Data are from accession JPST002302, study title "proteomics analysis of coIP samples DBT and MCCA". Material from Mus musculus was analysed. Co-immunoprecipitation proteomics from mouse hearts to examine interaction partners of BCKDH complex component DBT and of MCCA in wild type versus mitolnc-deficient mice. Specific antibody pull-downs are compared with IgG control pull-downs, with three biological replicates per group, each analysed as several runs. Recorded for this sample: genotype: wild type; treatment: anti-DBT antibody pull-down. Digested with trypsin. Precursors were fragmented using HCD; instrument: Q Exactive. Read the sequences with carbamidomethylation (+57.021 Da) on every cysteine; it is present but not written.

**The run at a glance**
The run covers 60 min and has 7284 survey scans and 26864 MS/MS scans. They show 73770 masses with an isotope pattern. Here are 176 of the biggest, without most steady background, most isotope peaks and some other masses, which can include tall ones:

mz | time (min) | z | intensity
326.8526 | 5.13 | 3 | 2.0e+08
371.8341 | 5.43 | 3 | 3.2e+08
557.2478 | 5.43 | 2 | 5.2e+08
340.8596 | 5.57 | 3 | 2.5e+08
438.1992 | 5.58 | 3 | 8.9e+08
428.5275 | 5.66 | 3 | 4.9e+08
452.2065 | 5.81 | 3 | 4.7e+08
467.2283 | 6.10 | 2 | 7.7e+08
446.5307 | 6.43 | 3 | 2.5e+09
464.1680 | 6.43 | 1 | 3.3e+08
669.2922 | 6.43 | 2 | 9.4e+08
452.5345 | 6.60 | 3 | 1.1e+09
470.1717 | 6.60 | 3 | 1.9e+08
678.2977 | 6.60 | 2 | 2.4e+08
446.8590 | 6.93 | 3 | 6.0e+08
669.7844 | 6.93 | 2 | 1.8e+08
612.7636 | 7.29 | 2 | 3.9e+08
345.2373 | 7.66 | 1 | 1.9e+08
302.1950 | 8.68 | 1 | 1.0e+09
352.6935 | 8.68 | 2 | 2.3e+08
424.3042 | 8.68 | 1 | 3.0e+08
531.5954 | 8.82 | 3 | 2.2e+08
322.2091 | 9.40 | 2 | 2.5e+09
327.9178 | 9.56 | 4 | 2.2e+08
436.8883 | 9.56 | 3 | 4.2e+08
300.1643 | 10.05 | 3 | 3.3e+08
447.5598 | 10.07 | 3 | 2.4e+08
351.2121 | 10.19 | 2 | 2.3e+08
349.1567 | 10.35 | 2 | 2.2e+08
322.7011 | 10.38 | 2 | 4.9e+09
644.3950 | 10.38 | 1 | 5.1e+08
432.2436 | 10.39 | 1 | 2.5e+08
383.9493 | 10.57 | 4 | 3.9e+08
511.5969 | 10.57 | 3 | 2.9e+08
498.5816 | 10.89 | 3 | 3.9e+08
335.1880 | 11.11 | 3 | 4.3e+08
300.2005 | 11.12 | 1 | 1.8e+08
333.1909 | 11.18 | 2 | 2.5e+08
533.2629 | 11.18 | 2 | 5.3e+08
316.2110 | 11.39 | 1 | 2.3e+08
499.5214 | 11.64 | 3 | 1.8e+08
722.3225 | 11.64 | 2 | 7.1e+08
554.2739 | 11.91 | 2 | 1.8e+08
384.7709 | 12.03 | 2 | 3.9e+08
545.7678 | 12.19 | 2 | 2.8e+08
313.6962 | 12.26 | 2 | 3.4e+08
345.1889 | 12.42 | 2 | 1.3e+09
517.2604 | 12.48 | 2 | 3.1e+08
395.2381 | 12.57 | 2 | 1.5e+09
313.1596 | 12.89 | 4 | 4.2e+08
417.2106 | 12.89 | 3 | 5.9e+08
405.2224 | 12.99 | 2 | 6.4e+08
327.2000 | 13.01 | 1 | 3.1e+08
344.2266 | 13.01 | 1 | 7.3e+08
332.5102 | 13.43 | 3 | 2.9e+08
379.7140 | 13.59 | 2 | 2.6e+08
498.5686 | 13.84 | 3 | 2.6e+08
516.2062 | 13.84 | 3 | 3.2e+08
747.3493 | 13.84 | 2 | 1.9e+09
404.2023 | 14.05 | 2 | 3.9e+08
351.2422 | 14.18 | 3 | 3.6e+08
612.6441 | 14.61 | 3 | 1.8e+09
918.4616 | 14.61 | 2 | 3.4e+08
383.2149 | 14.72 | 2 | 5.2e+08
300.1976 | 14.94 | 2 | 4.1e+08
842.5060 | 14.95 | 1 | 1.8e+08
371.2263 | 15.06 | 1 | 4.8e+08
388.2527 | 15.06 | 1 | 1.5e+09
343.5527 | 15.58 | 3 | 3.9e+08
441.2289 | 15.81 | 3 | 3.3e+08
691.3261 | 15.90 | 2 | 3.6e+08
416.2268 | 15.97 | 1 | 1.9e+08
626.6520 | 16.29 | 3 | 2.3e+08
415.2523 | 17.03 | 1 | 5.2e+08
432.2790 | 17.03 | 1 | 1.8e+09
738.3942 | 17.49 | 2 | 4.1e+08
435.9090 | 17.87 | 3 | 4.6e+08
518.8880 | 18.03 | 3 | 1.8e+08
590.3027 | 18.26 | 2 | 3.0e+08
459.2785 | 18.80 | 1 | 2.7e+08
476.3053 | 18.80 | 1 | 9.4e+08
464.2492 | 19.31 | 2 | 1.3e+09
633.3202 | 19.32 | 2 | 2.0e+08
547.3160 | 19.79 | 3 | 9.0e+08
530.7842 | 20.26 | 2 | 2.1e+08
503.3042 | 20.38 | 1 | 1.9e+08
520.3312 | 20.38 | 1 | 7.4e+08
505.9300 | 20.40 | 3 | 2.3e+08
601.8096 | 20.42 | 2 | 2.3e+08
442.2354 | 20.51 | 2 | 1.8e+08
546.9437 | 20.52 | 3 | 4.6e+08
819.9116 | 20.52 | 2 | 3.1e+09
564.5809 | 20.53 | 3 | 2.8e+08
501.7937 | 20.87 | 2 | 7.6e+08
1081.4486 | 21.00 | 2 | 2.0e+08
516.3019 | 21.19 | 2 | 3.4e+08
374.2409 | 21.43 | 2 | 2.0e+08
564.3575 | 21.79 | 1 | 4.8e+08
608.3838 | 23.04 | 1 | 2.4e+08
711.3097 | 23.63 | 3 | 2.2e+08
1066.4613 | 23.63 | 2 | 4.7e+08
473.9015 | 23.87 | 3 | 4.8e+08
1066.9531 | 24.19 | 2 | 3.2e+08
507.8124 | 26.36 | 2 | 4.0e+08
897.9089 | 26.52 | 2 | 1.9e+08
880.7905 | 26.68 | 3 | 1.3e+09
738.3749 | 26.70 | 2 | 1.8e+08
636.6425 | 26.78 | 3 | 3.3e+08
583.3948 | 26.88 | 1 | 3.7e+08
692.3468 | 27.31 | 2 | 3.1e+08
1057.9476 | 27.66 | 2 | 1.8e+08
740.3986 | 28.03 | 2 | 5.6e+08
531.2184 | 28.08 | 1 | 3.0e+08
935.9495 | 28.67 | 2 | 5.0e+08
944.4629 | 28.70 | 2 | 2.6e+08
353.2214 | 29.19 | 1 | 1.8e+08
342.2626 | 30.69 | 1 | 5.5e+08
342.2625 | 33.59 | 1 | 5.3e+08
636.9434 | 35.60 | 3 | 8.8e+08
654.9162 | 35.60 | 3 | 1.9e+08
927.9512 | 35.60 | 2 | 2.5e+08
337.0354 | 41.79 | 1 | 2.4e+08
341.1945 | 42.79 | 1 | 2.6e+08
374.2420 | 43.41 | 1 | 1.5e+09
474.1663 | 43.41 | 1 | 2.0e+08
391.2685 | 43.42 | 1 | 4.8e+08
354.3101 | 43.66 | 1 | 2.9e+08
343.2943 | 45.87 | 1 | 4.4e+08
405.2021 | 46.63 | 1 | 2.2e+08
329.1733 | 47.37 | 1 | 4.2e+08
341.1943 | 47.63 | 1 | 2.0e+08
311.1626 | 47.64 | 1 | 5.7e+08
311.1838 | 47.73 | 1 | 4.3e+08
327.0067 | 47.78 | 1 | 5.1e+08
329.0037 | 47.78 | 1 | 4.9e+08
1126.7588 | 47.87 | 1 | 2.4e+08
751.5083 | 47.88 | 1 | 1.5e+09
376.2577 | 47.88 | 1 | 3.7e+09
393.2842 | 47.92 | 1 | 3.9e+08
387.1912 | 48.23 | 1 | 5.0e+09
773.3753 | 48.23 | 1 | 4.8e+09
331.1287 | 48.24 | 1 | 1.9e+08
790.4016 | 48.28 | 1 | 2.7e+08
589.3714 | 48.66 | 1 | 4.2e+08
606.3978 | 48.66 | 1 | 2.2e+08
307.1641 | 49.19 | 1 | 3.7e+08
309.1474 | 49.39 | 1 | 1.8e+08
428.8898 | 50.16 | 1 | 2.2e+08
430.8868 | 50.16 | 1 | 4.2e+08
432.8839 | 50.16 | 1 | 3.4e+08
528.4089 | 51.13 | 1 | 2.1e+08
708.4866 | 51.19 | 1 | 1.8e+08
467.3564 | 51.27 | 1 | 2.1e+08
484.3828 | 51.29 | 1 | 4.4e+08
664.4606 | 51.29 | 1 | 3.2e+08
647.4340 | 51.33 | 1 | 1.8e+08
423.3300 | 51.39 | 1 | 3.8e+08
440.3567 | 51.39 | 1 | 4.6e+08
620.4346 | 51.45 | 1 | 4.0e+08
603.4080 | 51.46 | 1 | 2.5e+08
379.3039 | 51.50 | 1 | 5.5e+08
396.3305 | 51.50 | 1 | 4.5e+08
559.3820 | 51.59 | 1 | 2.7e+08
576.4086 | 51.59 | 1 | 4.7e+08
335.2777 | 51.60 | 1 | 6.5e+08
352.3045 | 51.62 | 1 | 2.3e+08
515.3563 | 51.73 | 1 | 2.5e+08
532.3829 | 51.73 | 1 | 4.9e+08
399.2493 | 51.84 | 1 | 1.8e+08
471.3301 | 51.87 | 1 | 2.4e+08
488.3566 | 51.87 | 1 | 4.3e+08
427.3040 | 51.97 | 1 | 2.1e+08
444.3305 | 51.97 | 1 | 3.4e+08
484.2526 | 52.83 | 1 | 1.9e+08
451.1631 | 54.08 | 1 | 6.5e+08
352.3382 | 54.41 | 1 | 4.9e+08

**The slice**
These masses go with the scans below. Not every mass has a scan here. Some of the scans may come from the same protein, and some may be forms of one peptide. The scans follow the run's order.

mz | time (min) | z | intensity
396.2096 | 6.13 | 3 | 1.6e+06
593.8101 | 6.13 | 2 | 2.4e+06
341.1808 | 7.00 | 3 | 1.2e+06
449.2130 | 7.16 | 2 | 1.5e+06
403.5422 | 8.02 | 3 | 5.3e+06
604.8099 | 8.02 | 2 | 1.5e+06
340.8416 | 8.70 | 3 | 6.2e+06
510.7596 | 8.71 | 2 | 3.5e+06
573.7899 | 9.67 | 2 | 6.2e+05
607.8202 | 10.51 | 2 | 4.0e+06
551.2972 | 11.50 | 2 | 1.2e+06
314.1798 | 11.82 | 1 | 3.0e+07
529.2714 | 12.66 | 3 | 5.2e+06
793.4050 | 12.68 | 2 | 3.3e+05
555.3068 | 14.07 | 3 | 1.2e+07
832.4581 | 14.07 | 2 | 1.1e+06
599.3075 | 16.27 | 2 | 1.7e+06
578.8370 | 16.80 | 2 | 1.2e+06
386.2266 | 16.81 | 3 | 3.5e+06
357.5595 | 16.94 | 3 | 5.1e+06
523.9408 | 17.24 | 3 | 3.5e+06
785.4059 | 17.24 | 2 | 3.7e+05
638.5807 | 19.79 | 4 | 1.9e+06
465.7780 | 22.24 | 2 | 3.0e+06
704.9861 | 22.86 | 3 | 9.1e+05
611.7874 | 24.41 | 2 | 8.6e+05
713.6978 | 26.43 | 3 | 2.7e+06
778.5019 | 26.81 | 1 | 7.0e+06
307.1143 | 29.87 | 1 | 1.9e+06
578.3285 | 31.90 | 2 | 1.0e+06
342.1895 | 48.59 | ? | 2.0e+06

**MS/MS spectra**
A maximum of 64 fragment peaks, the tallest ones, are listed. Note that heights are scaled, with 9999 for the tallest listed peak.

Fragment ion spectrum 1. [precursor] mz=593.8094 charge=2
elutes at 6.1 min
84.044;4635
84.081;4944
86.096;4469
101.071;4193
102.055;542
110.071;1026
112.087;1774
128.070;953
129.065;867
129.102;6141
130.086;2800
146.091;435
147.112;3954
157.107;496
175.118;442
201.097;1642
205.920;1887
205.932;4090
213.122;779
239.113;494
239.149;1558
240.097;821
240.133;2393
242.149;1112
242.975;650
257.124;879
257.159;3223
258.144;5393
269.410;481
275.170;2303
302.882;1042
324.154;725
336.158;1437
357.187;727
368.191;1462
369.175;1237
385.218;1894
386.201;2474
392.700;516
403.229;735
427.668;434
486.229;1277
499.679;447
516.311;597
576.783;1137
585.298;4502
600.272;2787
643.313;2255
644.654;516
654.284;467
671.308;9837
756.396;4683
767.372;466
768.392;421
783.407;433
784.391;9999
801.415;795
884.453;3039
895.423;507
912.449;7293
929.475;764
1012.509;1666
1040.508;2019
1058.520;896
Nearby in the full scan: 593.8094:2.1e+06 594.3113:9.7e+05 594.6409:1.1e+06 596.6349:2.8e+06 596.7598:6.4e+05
Best match: RAEENALQQK (99%)
Protein: Desmoplakin (Dsp, E9Q557)
Peak assignments:
84.044 → imm(E-H2O)
84.081 → imm(K-NH3)
86.096 → imm(L/I)
101.071 → imm(Q)
102.055 → imm(E)
112.087 → imm(R-NH3)
129.102 → y1-H2O
130.086 → y1-NH3
147.112 → y1
242.149 → internal LQ
257.124 → internal QQ
257.159 → y2-H2O
258.144 → y2-NH3
275.170 → y2
336.158 → b6^2
357.187 → b3
385.218 → y3-H2O
386.201 → y3-NH3
392.700 → b7^2
403.229 → y3
486.229 → b4
516.311 → y4
585.298 → parent-NH3^2
600.272 → b5
643.313 → a6
654.284 → b6-NH3
671.308 → b6
756.396 → a7
767.372 → b7-NH3
784.391 → b7
884.453 → a8
895.423 → b8-NH3
912.449 → b8
1012.509 → y9-H2O
1040.508 → b9

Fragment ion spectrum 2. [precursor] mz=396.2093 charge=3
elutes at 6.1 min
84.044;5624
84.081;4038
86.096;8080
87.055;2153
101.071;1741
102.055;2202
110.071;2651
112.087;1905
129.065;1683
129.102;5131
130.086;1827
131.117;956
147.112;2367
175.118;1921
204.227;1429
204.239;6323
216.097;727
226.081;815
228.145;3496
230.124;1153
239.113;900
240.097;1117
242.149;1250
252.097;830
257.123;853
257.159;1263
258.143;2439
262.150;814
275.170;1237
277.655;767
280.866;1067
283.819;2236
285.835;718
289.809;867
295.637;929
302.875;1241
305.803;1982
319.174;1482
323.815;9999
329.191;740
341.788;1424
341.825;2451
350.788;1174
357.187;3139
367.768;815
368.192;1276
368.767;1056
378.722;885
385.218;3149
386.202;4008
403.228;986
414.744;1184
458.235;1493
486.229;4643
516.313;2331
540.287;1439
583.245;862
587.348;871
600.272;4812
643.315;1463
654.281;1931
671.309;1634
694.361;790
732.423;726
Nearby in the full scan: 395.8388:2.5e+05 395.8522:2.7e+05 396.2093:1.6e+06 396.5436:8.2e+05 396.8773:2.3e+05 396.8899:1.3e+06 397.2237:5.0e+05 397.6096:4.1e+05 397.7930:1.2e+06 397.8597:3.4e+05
The same neutral mass as scan 1, in a different charge state and at about the same time. The peaks in common include that scan's b3, b4, b5, b6, y1, y2, y3 and y4.
Best match: RAEENALQQK (99%)
Protein: Desmoplakin (Dsp, E9Q557)
Peak assignments:
84.044 → imm(E-H2O)
84.081 → imm(K-NH3)
86.096 → imm(L/I)
87.055 → imm(N)
101.071 → imm(Q)
102.055 → imm(E)
112.087 → imm(R-NH3)
129.102 → y1-H2O
130.086 → y1-NH3
147.112 → y1
228.145 → b2
257.159 → y2-H2O
258.143 → y2-NH3
275.170 → y2
329.191 → a3
357.187 → b3
385.218 → y3-H2O
386.202 → y3-NH3
403.228 → y3
458.235 → a4
486.229 → b4
516.313 → y4
583.245 → b5-NH3
587.348 → y5
600.272 → b5
643.315 → a6
654.281 → b6-NH3
671.309 → b6

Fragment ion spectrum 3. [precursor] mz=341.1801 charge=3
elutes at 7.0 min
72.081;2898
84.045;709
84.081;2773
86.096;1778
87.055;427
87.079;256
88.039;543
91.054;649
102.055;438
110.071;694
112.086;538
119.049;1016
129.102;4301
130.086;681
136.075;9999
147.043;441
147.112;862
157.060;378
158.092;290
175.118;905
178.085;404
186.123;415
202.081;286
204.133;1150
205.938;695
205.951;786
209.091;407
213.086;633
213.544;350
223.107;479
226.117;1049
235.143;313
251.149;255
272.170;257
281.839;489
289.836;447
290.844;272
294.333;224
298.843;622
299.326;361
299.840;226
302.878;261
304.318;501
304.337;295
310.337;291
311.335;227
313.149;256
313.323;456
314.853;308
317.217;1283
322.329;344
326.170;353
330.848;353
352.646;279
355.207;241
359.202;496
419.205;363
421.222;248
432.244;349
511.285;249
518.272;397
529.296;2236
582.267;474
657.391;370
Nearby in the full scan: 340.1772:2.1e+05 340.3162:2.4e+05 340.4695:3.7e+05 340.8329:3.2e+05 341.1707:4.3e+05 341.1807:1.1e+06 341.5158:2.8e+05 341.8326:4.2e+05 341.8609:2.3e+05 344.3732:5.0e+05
Best match: YSNKPDLGK (99%)
Protein: Collagen alpha-6(VI) chain (Col6a6, Q8C6K9)
Peak assignments:
84.081 → imm(K-NH3)
86.096 → imm(L/I)
87.055 → imm(N)
88.039 → imm(D)
129.102 → y1-H2O
130.086 → y1-NH3
136.075 → imm(Y)
147.112 → y1
186.123 → y2-H2O
204.133 → y2
223.107 → a2
317.217 → y3
326.170 → internal PDL
421.222 → y8-NH3^2
432.244 → y4
511.285 → y5-H2O
529.296 → y5
657.391 → y6

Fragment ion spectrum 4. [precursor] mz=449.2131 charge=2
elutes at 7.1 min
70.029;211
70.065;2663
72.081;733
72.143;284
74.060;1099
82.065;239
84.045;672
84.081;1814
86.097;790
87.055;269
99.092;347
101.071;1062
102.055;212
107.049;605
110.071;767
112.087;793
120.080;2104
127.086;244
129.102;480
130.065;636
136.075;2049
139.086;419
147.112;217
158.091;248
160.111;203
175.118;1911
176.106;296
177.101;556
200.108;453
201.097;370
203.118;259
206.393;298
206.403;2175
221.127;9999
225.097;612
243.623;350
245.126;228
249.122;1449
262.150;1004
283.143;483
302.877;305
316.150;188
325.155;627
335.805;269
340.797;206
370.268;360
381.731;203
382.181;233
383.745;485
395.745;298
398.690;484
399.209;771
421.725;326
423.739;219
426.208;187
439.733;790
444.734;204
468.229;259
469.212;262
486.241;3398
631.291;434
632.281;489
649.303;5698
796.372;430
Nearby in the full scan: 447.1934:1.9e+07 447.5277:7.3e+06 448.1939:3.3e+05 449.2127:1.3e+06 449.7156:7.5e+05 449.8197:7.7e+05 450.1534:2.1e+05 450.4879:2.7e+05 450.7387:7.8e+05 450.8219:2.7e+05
Best match: TFYSHSR (99%)
Protein: Desmoplakin (Dsp, E9Q557)
Peak assignments:
74.060 → a1
110.071 → imm(H)
112.087 → imm(R-NH3)
120.080 → imm(F)
136.075 → imm(Y)
158.091 → y1-NH3
175.118 → y1
221.127 → a2
225.097 → internal SH
243.623 → y4^2
245.126 → y2-NH3
249.122 → b2
262.150 → y2
316.150 → y5-H2O^2
325.155 → y5^2
382.181 → y3-NH3
398.690 → y6^2
399.209 → y3
468.229 → y4-H2O
469.212 → y4-NH3
486.241 → y4
631.291 → y5-H2O
632.281 → y5-NH3
649.303 → y5
796.372 → y6

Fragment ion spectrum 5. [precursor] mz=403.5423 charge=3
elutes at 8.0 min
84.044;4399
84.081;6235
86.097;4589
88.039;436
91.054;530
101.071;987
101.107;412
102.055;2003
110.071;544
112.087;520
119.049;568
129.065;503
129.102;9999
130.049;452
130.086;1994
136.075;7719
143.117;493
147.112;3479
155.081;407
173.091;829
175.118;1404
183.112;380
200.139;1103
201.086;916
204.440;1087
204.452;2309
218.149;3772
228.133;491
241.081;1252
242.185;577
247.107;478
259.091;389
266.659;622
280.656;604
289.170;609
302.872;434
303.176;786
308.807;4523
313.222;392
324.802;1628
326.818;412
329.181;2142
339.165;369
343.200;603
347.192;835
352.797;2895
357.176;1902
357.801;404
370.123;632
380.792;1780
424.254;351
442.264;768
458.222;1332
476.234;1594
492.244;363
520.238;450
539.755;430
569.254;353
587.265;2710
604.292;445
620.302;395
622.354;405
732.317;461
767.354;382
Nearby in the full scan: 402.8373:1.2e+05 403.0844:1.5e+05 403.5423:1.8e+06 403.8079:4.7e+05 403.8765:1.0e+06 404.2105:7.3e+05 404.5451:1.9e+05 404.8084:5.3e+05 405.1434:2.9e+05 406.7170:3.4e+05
Best match: LKAEYQEEAK (99%)
Protein: Desmoplakin (Dsp, E9Q557)
Peak assignments:
84.044 → imm(E-H2O)
84.081 → imm(K-NH3)
86.097 → imm(L/I)
101.071 → imm(Q)
101.107 → imm(K)
102.055 → imm(E)
129.102 → y1-H2O
130.086 → y1-NH3
136.075 → imm(Y)
147.112 → y1
200.139 → y2-H2O
218.149 → y2
242.185 → b2
313.222 → b3
329.181 → y3-H2O
347.192 → y3
424.254 → b4-H2O
442.264 → b4
458.222 → y4-H2O
476.234 → y4
492.244 → internal KAEY
539.755 → y9-NH3^2
587.265 → y5-NH3
604.292 → y5
767.354 → y6

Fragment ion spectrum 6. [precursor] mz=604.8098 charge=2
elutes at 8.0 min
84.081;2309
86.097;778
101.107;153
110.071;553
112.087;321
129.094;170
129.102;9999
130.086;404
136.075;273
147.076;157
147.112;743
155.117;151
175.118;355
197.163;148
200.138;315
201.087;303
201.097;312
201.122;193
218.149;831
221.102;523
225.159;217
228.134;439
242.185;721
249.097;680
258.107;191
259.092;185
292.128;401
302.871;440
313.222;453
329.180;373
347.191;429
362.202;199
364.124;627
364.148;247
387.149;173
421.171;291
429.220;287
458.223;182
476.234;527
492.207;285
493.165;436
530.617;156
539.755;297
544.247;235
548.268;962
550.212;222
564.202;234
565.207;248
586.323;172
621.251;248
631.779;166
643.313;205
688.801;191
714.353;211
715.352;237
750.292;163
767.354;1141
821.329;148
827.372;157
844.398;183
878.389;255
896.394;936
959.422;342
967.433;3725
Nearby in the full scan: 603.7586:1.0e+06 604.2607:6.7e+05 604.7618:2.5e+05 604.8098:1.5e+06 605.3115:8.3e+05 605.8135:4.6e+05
The same neutral mass as scan 5, in a different charge state and at about the same time. The peaks in common include scan 5's b2, b3, y1, y2, y3, y4 and y6.
Best match: LKAEYQEEAK (99%)
Protein: Desmoplakin (Dsp, E9Q557)
Peak assignments:
84.081 → imm(K-NH3)
86.097 → imm(L/I)
101.107 → imm(K)
129.102 → y1-H2O
130.086 → y1-NH3
136.075 → imm(Y)
147.112 → y1
200.138 → y2-H2O
201.122 → y2-NH3
218.149 → y2
225.159 → b2-NH3
242.185 → b2
313.222 → b3
329.180 → y3-H2O
347.191 → y3
364.148 → internal AEY
387.149 → internal QEE
421.171 → internal EYQ
458.223 → y4-H2O
476.234 → y4
492.207 → internal AEYQ
539.755 → y9-NH3^2
548.268 → y9^2
550.212 → internal EYQE
767.354 → y6
878.389 → y7-H2O
896.394 → y7
967.433 → y8

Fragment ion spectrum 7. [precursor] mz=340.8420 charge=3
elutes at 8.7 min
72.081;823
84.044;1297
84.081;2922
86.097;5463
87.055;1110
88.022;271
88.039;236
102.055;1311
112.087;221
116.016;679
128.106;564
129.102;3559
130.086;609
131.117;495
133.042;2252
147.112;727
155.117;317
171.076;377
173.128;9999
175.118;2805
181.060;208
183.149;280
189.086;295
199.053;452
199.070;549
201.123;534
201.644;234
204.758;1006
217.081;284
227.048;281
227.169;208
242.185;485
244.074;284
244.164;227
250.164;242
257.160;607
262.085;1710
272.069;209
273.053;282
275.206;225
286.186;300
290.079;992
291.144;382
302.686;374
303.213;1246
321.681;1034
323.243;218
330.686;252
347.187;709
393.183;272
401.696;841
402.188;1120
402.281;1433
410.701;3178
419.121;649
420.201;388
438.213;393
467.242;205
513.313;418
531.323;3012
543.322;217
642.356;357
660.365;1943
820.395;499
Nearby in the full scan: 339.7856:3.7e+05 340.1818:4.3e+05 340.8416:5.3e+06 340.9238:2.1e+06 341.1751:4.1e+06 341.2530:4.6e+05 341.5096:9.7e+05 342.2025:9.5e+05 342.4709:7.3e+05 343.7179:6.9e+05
Best match: SLCEEVKR (99%)
Protein: Desmoplakin (Dsp, E9Q557)
Peak assignments:
72.081 → imm(V)
84.044 → imm(E-H2O)
84.081 → imm(K-NH3)
86.097 → imm(L/I)
102.055 → imm(E)
112.087 → imm(R-NH3)
133.042 → imm(C(cam))
173.128 → a2
175.118 → y1
201.123 → b2
201.644 → y3^2
257.160 → y4-H2O^2
262.085 → internal CE-CO
272.069 → internal CE-H2O
286.186 → y2-NH3
290.079 → internal CE
303.213 → y2
321.681 → y5-H2O^2
330.686 → y5^2
401.696 → y6-H2O^2
402.188 → y6-NH3^2
402.281 → y3
410.701 → y6^2
419.121 → internal CEE
467.242 → y7^2
513.313 → y4-H2O
531.323 → y4
642.356 → y5-H2O
660.365 → y5
820.395 → y6

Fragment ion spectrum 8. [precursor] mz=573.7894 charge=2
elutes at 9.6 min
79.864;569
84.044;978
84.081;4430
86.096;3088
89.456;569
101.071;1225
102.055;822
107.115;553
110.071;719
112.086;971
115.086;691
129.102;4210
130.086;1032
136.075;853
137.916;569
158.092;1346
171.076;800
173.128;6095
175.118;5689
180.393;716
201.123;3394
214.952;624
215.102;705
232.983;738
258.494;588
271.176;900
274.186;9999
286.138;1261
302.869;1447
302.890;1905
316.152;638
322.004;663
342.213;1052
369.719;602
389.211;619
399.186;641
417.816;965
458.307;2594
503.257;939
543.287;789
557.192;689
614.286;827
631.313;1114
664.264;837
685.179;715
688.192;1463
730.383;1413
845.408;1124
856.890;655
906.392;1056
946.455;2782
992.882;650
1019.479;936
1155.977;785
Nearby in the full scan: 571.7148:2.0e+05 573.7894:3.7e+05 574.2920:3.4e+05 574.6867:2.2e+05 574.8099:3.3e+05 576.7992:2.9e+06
Best match: TVTDVQGGDVR (99%)
Protein: Xin actin-binding repeat-containing protein 2 (Xirp2, Q4U4S6)
Peak assignments:
84.044 → imm(Q-NH3)
101.071 → imm(Q)
112.086 → imm(R-NH3)
158.092 → y1-NH3
173.128 → a2
175.118 → y1
201.123 → b2
215.102 → internal DV
274.186 → y2
316.152 → internal VTD
389.211 → y3
399.186 → b4-H2O
503.257 → y5
614.286 → y6-NH3
631.313 → y6
730.383 → y7
845.408 → y8
946.455 → y9

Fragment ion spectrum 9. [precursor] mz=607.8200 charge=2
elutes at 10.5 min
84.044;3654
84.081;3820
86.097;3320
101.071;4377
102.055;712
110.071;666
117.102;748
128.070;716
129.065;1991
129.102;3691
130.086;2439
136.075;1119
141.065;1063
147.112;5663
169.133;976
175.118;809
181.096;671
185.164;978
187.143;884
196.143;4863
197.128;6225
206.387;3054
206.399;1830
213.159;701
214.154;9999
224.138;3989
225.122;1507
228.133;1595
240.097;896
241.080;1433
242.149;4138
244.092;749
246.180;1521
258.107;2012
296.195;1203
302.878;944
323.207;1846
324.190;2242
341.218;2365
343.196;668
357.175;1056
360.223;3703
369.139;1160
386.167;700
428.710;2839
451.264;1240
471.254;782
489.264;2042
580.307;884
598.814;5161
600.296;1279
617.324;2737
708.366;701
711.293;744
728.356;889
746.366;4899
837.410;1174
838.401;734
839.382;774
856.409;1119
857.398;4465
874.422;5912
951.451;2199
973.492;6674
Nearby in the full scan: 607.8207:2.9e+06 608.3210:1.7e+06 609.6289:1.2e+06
Best match: QLVQEQENVK (99%)
Protein: Desmoplakin (Dsp, E9Q557)
Peak assignments:
84.044 → imm(E-H2O)
84.081 → imm(K-NH3)
86.097 → imm(L/I)
101.071 → a1
102.055 → imm(E)
129.102 → y1-H2O
130.086 → y1-NH3
147.112 → y1
185.164 → internal LV-CO
213.159 → internal LV
214.154 → a2
224.138 → b2-H2O
225.122 → b2-NH3
228.133 → internal VQ
240.097 → internal QE-H2O
242.149 → b2
244.092 → internal EN
246.180 → y2
258.107 → internal QE
323.207 → b3-H2O
324.190 → b3-NH3
341.218 → b3
343.196 → y3-NH3
357.175 → internal VQE
360.223 → y3
386.167 → internal QEQ
428.710 → y7-H2O^2
451.264 → b4-H2O
471.254 → y4-H2O
489.264 → y4
580.307 → b5-H2O
598.814 → parent-H2O^2
600.296 → y5-NH3
617.324 → y5
708.366 → b6-H2O
728.356 → y6-H2O
746.366 → y6
837.410 → b7-H2O
856.409 → y7-H2O
857.398 → y7-NH3
874.422 → y7
951.451 → b8-H2O
973.492 → y8

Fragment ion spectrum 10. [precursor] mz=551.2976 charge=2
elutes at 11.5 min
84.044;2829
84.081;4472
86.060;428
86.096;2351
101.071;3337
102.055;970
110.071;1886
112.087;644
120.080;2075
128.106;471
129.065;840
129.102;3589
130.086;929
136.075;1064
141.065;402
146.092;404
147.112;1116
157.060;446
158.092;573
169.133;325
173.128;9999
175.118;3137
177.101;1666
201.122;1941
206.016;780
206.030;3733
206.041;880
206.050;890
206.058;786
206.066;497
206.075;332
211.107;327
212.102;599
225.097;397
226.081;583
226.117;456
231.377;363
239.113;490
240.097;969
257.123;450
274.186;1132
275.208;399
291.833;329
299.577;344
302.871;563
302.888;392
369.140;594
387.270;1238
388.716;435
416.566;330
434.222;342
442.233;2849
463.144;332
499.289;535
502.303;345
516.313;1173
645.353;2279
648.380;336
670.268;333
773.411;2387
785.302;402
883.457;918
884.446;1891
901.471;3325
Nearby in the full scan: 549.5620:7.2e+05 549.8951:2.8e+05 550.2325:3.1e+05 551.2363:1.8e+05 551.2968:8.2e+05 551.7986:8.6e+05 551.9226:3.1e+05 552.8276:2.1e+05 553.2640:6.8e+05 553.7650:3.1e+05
Best match: TVQQEEIVR (99%)
Protein: Xin actin-binding repeat-containing protein 2 (Xirp2, Q4U4S6)
Peak assignments:
84.044 → imm(E-H2O)
86.096 → imm(L/I)
101.071 → imm(Q)
102.055 → imm(E)
112.087 → imm(R-NH3)
158.092 → y1-NH3
173.128 → a2
175.118 → y1
201.122 → b2
257.123 → internal QQ
274.186 → y2
387.270 → y3
442.233 → y7-H2O^2
499.289 → y4-NH3
516.313 → y4
645.353 → y5
773.411 → y6
883.457 → y7-H2O
884.446 → y7-NH3
901.471 → y7

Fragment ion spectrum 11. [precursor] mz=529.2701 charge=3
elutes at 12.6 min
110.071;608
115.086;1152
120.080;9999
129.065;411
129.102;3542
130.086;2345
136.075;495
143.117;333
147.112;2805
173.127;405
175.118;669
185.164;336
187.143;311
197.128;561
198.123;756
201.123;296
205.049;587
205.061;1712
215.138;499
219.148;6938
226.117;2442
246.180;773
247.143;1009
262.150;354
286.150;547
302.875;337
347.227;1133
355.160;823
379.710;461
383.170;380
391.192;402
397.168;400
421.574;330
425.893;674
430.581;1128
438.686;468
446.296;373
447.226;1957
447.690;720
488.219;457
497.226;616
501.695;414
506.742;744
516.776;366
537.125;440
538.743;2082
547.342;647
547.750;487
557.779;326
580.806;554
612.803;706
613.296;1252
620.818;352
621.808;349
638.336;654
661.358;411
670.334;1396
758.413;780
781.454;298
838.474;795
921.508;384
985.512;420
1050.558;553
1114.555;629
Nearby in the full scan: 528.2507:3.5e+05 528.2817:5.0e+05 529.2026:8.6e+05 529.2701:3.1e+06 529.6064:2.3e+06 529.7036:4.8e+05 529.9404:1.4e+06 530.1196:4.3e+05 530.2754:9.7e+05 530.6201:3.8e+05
Best match: FVPQEM(ox)GPHTVTVK (99%)
Protein: Filamin-C (Flnc, Q8VHX6)
Peak assignments:
110.071 → imm(H)
120.080 → imm(F)
129.102 → y1-H2O
130.086 → y1-NH3
147.112 → y1
173.127 → internal TV-CO
197.128 → internal VP
198.123 → internal PQ-CO
201.123 → internal TV
205.061 → internal M(ox)G
215.138 → y4-NH3^2
219.148 → a2
226.117 → internal PQ
246.180 → y2
247.143 → b2
347.227 → y3
355.160 → internal PQE
446.296 → y4
447.226 → y12^3
547.342 → y5
557.779 → y10^2
612.803 → y11-H2O^2
613.296 → y11-NH3^2
621.808 → y11^2
638.336 → y12-CH4SO^2
670.334 → y12^2
781.454 → y7
838.474 → y8
921.508 → y9-CH4SO
985.512 → y9
1050.558 → y10-CH4SO
1114.555 → y10

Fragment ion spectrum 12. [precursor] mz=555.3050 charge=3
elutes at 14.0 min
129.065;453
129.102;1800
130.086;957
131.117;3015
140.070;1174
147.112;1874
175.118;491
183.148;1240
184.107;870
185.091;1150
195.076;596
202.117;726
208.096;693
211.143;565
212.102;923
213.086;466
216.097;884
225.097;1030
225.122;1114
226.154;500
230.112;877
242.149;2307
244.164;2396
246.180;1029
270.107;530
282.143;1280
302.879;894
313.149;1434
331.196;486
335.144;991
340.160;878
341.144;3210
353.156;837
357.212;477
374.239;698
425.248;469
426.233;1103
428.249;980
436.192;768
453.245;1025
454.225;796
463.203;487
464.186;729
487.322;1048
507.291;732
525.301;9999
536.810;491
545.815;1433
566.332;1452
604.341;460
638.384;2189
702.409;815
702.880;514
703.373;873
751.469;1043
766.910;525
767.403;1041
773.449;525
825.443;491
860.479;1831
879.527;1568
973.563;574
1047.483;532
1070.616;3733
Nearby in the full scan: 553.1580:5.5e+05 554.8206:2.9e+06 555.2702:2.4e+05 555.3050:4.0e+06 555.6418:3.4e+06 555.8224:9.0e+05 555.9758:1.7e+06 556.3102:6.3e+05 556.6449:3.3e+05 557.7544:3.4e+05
Best match: LQQSHPLSASQIQVK (99%)
Protein: Spectrin alpha chain, non-erythrocytic 1 (Sptan1, P16546)
Peak assignments:
129.102 → y1-H2O
130.086 → y1-NH3
147.112 → y1
225.122 → b2-NH3
242.149 → b2
244.164 → y4^2
246.180 → y2
335.144 → internal QSH-H2O
353.156 → internal QSH
357.212 → y3-NH3
374.239 → y3
487.322 → y4
604.341 → y11^2
702.409 → y6
702.880 → y13-H2O^2
703.373 → y13-NH3^2
766.910 → y14-H2O^2
767.403 → y14-NH3^2
773.449 → y7
860.479 → y8
973.563 → y9
1070.616 → y10
Probably co-isolated: QTGAILPPSPK [z=2] - b2 230.112, y3 331.196, y4 428.249, y5 525.301, y6 638.384, y7 751.469, y9 879.527

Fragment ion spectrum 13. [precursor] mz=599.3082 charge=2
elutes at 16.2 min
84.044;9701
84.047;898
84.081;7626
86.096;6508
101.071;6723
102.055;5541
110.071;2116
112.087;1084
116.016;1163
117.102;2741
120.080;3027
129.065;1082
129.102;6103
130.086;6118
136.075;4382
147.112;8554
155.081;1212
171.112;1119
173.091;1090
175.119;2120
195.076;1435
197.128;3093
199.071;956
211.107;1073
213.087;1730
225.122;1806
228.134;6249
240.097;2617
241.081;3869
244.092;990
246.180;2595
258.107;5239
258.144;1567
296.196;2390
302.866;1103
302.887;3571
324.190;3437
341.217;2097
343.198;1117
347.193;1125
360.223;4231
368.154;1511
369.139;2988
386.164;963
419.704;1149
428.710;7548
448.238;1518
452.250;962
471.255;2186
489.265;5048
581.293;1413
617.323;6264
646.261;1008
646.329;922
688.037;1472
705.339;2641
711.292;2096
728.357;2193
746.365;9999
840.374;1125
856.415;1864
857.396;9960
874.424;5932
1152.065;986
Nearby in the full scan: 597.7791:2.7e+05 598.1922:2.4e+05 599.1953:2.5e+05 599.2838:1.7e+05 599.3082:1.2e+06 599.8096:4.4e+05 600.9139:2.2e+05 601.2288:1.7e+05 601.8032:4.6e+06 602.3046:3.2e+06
Relative to scan 9, this peptide measures about 17.02 Da lighter. Shared peaks include that scan's y1, y2, y3, y4, y5, y6 and y7. Moved by the same mass: scan 9's b2 to 225.122, b3 to 324.190.
Best match: (pyro)-QLVQEQENVK (99%)
Protein: Desmoplakin (Dsp, E9Q557)
Peak assignments:
84.044 → a1
84.081 → imm(K-NH3)
86.096 → imm(L/I)
101.071 → imm(Q)
102.055 → imm(E)
129.102 → y1-H2O
130.086 → y1-NH3
147.112 → y1
197.128 → a2
225.122 → b2
228.134 → internal VQ
240.097 → internal QE-H2O
244.092 → internal EN
246.180 → y2
258.107 → internal QE
296.196 → a3
324.190 → b3
341.217 → internal LVQ
343.198 → y3-NH3
360.223 → y3
368.154 → internal QEQ-H2O
386.164 → internal QEQ
428.710 → y7-H2O^2
452.250 → b4
471.255 → y4-H2O
489.265 → y4
581.293 → b5
617.323 → y5
728.357 → y6-H2O
746.365 → y6
856.415 → y7-H2O
857.396 → y7-NH3
874.424 → y7

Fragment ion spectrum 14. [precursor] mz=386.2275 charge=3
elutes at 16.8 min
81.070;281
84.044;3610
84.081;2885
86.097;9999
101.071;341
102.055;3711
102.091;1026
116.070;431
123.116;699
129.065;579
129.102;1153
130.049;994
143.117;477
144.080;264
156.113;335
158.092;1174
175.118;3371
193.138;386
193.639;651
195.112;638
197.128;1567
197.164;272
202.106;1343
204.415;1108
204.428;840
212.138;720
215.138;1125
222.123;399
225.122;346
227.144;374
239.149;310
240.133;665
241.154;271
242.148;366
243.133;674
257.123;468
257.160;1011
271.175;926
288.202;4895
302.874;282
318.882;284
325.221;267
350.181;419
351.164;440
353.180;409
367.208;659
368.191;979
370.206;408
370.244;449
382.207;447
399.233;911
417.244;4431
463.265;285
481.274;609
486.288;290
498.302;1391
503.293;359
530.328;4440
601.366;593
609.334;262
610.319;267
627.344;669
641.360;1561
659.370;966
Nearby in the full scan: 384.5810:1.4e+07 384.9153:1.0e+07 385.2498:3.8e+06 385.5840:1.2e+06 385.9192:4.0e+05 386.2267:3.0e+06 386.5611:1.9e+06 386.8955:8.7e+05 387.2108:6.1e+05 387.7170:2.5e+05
Best match: KQQLEIELR (99%)
Protein: Desmoplakin (Dsp, E9Q557)
Peak assignments:
84.044 → imm(E-H2O)
84.081 → imm(K-NH3)
86.097 → imm(L/I)
101.071 → imm(Q)
102.055 → imm(E)
158.092 → y1-NH3
175.118 → y1
215.138 → internal LE-CO
225.122 → internal LE-H2O
239.149 → b2-H2O
240.133 → b2-NH3
242.148 → internal QL
243.133 → internal LE
257.123 → internal QQ
257.160 → b2
271.175 → y2-NH3
288.202 → y2
367.208 → b3-H2O
368.191 → b3-NH3
370.206 → internal QQL
399.233 → y3-H2O
417.244 → y3
481.274 → b4-NH3
498.302 → b4
530.328 → y4
609.334 → b5-H2O
610.319 → b5-NH3
627.344 → b5
641.360 → y5-H2O
659.370 → y5

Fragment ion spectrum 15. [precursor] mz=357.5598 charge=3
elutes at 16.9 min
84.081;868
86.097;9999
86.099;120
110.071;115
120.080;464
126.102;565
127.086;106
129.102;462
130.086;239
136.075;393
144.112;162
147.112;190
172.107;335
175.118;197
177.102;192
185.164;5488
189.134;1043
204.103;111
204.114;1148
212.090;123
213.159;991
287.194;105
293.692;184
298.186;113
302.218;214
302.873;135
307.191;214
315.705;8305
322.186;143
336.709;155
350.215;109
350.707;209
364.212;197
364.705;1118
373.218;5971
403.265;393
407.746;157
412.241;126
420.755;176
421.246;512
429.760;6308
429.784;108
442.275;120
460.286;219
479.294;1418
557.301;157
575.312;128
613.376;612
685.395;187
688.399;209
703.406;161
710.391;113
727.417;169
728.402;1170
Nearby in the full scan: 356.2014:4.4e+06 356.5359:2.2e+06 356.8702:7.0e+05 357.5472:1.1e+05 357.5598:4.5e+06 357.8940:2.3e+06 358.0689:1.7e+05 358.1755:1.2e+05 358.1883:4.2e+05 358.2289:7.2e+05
Best match: IVLDKRAQK (99%)
Protein: DNA-directed RNA polymerase I subunit RPA2 (Polr1b, P70700)
Peak assignments:
84.081 → imm(K-NH3)
86.097 → imm(L/I)
129.102 → y1-H2O
130.086 → y1-NH3
147.112 → y1
185.164 → a2
213.159 → b2
307.191 → y5-NH3^2
315.705 → y5^2
364.212 → y6-H2O^2
364.705 → y6-NH3^2
373.218 → y6^2
420.755 → y7-H2O^2
421.246 → y7-NH3^2
429.760 → y7^2
479.294 → y8^2
613.376 → y5-NH3
727.417 → y6-H2O
728.402 → y6-NH3

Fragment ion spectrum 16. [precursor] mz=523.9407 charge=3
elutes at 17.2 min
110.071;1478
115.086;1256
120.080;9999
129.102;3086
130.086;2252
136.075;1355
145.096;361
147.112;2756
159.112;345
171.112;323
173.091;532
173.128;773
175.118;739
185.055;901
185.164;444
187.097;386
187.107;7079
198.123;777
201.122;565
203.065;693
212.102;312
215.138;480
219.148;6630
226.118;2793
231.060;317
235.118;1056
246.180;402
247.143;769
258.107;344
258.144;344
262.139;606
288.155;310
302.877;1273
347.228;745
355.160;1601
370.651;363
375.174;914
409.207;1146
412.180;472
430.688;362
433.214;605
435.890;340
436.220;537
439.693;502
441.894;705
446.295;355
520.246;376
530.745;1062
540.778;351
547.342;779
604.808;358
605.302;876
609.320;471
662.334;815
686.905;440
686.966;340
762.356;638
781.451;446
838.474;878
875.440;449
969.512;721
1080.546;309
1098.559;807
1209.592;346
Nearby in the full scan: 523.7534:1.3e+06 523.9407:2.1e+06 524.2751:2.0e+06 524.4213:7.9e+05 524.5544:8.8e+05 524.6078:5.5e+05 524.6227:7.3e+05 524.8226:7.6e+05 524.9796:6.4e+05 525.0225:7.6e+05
Against scan 11, the neutral mass is about 15.99 Da lighter. Recurring here: that scan's b2, y1, y2, y3, y4, y5, y7 and y8. Shifted by that mass, divided by the ion's charge: that scan's y9 to 969.512, y10 to 1098.559, y12^2 to 662.334, y12^3 to 441.894.
Best match: FVPQEMGPHTVTVK (99%)
Protein: Filamin-C (Flnc, Q8VHX6)
Peak assignments:
110.071 → imm(H)
120.080 → imm(F)
129.102 → y1-H2O
130.086 → y1-NH3
147.112 → y1
173.128 → internal TV-CO
198.123 → internal PQ-CO
201.122 → internal TV
215.138 → y4-NH3^2
219.148 → a2
226.118 → internal PQ
235.118 → internal PH
246.180 → y2
247.143 → b2
258.107 → internal QE
347.228 → y3
355.160 → internal PQE
441.894 → y12^3
446.295 → y4
540.778 → y10-H2O^2
547.342 → y5
604.808 → y11-H2O^2
605.302 → y11-NH3^2
662.334 → y12^2
781.451 → y7
838.474 → y8
969.512 → y9
1080.546 → y10-H2O
1098.559 → y10
1209.592 → y11-NH3

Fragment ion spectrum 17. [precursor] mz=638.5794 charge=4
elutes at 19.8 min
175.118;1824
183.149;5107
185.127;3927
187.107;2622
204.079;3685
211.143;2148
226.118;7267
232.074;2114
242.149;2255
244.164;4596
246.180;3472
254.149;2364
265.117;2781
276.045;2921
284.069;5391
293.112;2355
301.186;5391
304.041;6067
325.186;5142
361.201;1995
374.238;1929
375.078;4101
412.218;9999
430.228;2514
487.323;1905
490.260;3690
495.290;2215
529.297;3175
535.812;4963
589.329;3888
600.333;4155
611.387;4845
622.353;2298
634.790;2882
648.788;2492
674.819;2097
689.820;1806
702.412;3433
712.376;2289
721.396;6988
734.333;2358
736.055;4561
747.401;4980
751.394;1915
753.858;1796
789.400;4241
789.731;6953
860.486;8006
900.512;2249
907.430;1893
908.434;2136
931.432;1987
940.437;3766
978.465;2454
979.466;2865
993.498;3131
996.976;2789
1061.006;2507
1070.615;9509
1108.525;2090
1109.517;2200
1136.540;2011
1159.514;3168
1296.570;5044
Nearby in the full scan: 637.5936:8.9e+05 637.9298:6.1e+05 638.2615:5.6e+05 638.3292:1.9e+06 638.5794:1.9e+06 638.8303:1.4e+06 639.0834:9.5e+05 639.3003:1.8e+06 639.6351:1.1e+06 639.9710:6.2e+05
Best match: ALCAEADRLQQSHPLSASQIQVK selected as M+1 (45%); alternatively ALCAEADRLQQ(deam)SHPLSASQIQVK (40%)
The 1 Da shift has two readings: isotope or deamidation.
Protein: Spectrin alpha chain, non-erythrocytic 1 (Sptan1, P16546)
Peak assignments (best match):
185.127 → b2
244.164 → y4^2
246.180 → y2
374.238 → y3
487.323 → y4
535.812 → y10^2
702.412 → y6
712.376 → y19^3
736.055 → y20^3
789.400 → y21^3
789.731 → y21^3 iso1
860.486 → y8
1070.615 → y10

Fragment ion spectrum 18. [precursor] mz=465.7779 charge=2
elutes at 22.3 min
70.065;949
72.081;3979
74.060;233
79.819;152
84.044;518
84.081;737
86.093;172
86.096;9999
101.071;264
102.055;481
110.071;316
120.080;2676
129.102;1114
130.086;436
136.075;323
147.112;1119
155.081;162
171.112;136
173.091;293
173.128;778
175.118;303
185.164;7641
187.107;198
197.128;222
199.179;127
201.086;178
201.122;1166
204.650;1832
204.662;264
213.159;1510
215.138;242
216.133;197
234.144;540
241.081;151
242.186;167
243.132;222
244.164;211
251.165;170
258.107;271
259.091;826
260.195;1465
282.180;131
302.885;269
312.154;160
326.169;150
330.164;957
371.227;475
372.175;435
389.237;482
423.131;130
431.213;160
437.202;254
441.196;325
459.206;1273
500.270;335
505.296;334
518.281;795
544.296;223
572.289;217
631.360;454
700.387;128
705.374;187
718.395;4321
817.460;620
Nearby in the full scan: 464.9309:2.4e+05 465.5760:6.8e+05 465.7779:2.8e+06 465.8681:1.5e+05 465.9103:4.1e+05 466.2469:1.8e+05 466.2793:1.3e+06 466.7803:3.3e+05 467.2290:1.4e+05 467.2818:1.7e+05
Best match: LVSLEELK (99%)
Protein: Desmoplakin (Dsp, E9Q557)
Peak assignments:
72.081 → imm(V)
84.044 → imm(E-H2O)
84.081 → imm(K-NH3)
86.096 → imm(L/I)
102.055 → imm(E)
129.102 → y1-H2O
130.086 → y1-NH3
147.112 → y1
173.128 → internal SL-CO
185.164 → a2
187.107 → internal VS
201.122 → internal SL
213.159 → b2
215.138 → internal LE-CO
241.081 → internal EE-H2O
242.186 → y2-H2O
243.132 → internal LE
259.091 → internal EE
260.195 → y2
282.180 → b3-H2O
312.154 → internal SLE-H2O
330.164 → internal SLE
371.227 → y3-H2O
372.175 → internal LEE
389.237 → y3
459.206 → internal SLEE
500.270 → y4-H2O
518.281 → y4
631.360 → y5
700.387 → y6-H2O
718.395 → y6
817.460 → y7

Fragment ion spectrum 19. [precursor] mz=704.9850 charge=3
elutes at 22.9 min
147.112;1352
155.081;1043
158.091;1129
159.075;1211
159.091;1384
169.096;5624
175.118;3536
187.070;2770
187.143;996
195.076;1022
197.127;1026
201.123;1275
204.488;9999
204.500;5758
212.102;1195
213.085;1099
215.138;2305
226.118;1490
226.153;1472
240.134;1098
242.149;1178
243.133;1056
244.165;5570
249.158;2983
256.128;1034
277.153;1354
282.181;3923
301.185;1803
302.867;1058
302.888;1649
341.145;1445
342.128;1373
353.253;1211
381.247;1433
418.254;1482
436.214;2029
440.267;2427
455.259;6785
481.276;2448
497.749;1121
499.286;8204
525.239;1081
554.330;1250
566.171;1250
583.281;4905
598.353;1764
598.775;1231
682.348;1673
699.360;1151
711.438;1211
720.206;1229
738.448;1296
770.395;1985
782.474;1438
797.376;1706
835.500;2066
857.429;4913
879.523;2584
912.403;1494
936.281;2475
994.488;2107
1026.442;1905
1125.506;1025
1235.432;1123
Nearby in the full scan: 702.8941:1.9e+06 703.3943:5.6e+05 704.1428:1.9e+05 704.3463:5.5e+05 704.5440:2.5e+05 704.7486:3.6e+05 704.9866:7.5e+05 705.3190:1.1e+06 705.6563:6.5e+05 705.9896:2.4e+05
Best match: N(deam)GVGNSSGLGGSVNDDVFSSSR (70%); alternatively NGVGN(deam)SSGLGGSVNDDVFSSSR (20%)
Protein: Desmoplakin (Dsp, E9Q557)
Peak assignments (best match):
158.091 → y1-NH3
175.118 → y1
436.214 → y4
583.281 → y5
682.348 → y6
797.376 → y7
912.403 → y8
1026.442 → y9
1125.506 → y10

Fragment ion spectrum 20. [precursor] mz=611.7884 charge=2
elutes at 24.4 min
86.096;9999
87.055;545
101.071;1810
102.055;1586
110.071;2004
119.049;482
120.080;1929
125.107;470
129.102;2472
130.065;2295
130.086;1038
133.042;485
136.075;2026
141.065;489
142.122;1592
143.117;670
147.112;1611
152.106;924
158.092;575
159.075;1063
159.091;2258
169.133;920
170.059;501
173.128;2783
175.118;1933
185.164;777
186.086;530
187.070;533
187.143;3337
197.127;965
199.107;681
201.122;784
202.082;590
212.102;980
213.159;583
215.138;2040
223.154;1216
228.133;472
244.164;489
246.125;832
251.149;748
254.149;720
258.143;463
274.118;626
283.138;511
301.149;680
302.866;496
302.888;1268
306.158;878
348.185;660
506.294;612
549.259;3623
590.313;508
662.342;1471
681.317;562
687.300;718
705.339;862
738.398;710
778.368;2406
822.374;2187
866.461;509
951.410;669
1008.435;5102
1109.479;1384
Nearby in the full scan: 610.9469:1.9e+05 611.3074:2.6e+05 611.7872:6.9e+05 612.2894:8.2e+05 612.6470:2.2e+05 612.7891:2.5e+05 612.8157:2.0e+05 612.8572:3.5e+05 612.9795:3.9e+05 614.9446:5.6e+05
Best match: LTGECLGWMR (99%)
Protein: Desmoplakin (Dsp, E9Q557)
Peak assignments:
86.096 → imm(L/I)
102.055 → imm(E)
133.042 → imm(C(cam))
141.065 → internal TG-H2O
158.092 → y1-NH3
159.075 → internal TG
159.091 → imm(W)
175.118 → y1
187.070 → internal GE
187.143 → a2
197.127 → b2-H2O
215.138 → b2
244.164 → a3
254.149 → b3-H2O
306.158 → y2
549.259 → y4
662.342 → y5
822.374 → y6
951.410 → y7
1008.435 → y8
1109.479 → y9

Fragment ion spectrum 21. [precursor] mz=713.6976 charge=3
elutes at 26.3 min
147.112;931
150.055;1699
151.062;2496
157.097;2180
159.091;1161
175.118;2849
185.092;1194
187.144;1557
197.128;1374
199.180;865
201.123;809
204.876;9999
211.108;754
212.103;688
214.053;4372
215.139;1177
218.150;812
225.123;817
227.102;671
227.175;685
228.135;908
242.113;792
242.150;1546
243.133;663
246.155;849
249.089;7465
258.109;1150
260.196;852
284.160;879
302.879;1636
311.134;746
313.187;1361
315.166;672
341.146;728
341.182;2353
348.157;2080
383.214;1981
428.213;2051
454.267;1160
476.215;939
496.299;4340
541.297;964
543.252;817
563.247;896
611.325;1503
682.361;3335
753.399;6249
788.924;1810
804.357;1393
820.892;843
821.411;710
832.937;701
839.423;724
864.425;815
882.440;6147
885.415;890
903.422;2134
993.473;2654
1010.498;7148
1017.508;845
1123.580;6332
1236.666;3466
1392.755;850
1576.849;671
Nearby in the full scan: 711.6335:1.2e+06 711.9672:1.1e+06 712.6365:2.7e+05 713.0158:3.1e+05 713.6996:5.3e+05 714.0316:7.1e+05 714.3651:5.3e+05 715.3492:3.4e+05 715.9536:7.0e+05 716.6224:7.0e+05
Best match: TM(ox)VQSPSGVILQEAADIHAR (99%)
Protein: Desmoplakin (Dsp, E9Q557)
Peak assignments:
157.097 → internal GV
175.118 → y1
185.092 → b2-CH4SO
199.180 → internal IL-CO
227.175 → internal IL
228.135 → internal VQ
242.113 → internal PSG
242.150 → internal LQ
246.155 → y2
249.089 → b2
258.109 → internal QE
284.160 → b3-CH4SO
315.166 → internal VQS
341.182 → internal PSGV
348.157 → b3
383.214 → y3
454.267 → internal PSGVI
476.215 → b4
496.299 → y4
563.247 → b5
611.325 → y5
682.361 → y6
753.399 → y7
788.924 → y15^2
804.357 → b8
839.423 → b9-CH4SO
864.425 → y8-H2O
882.440 → y8
885.415 → b9-H2O
903.422 → b9
993.473 → y9-NH3
1010.498 → y9
1123.580 → y10
1236.666 → y11
1392.755 → y13
1576.849 → y15

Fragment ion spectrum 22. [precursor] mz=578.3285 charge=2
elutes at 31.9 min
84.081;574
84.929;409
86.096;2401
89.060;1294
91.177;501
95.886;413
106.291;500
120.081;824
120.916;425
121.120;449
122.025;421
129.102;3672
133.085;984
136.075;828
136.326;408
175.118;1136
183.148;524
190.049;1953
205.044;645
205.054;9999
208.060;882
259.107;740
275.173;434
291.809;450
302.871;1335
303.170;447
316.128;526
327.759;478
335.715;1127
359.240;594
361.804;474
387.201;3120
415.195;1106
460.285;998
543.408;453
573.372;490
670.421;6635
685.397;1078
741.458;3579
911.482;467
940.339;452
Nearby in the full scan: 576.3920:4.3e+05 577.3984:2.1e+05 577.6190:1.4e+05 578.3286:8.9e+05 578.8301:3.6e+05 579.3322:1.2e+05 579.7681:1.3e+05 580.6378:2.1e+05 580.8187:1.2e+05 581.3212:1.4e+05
Best match: (pyro)-QFGVAPLTIAR (99%)
Protein: Collagen alpha-3(VI) chain (Col6a3, E9PWQ3)
Peak assignments:
86.096 → imm(L/I)
120.081 → imm(F)
175.118 → y1
259.107 → b2
316.128 → b3
335.715 → y6^2
359.240 → y3
387.201 → a4
415.195 → b4
460.285 → y4
573.372 → y5
670.421 → y6
741.458 → y7

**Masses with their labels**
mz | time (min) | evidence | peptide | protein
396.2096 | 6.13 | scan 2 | RAEENALQQK | Dsp
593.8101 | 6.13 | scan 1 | RAEENALQQK | Dsp
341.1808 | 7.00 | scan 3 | YSNKPDLGK | Col6a6
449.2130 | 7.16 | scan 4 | TFYSHSR | Dsp
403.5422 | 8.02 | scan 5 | LKAEYQEEAK | Dsp
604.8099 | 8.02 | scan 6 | LKAEYQEEAK | Dsp
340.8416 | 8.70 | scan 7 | SLCEEVKR | Dsp
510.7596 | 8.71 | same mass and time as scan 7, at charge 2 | SLCEEVKR | Dsp
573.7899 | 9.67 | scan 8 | TVTDVQGGDVR | Xirp2
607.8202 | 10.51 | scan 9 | QLVQEQENVK | Dsp
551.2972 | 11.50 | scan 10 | TVQQEEIVR | Xirp2
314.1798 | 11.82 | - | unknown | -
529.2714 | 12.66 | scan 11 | FVPQEM(ox)GPHTVTVK | Flnc
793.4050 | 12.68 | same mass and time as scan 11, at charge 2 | FVPQEM(ox)GPHTVTVK | Flnc
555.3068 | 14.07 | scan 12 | LQQSHPLSASQIQVK | Sptan1
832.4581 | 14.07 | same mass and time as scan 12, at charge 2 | LQQSHPLSASQIQVK | Sptan1
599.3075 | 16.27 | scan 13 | (pyro)-QLVQEQENVK | Dsp
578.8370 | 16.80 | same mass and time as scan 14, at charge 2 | KQQLEIELR | Dsp
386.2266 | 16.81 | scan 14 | KQQLEIELR | Dsp
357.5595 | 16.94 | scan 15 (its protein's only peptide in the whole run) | IVLDKRAQK | Polr1b (rests on one peptide)
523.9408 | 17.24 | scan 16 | FVPQEMGPHTVTVK | Flnc
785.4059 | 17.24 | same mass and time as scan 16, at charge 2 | FVPQEMGPHTVTVK | Flnc
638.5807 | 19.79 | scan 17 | ALCAEADRLQQSHPLSASQIQVK selected as M+1 (uncertain) | Sptan1
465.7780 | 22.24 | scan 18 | LVSLEELK | Dsp
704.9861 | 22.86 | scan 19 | N(deam)GVGNSSGLGGSVNDDVFSSSR (uncertain) | Dsp
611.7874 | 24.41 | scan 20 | LTGECLGWMR | Dsp
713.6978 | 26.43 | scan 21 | TM(ox)VQSPSGVILQEAADIHAR | Dsp
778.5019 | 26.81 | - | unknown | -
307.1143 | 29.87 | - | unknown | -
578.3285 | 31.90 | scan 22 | (pyro)-QFGVAPLTIAR | Col6a3
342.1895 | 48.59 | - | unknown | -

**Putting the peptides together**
- Scans 1, 2, 4, 5, 6, 7, 9, 13, 14, 18, 19, 20 and 21: 10 peptides of Desmoplakin (Dsp, E9Q557). These scans cover residues 50-56, 199-208, 995-1014, 1088-1095, 1281-1290, 1342-1351, 1416-1423, 1456-1464, 1679-1688 and 2577-2598 of its 2883 residues.
- Scans 8 and 10: 2 peptides of Xin actin-binding repeat-containing protein 2 (Xirp2, Q4U4S6). These scans cover residues 775-783 and 1035-1045 of its 3784 residues.
- Scans 12 and 17: 2 peptides of Spectrin alpha chain, non-erythrocytic 1 (Sptan1, P16546). These scans cover residues 313-335 of its 2472 residues.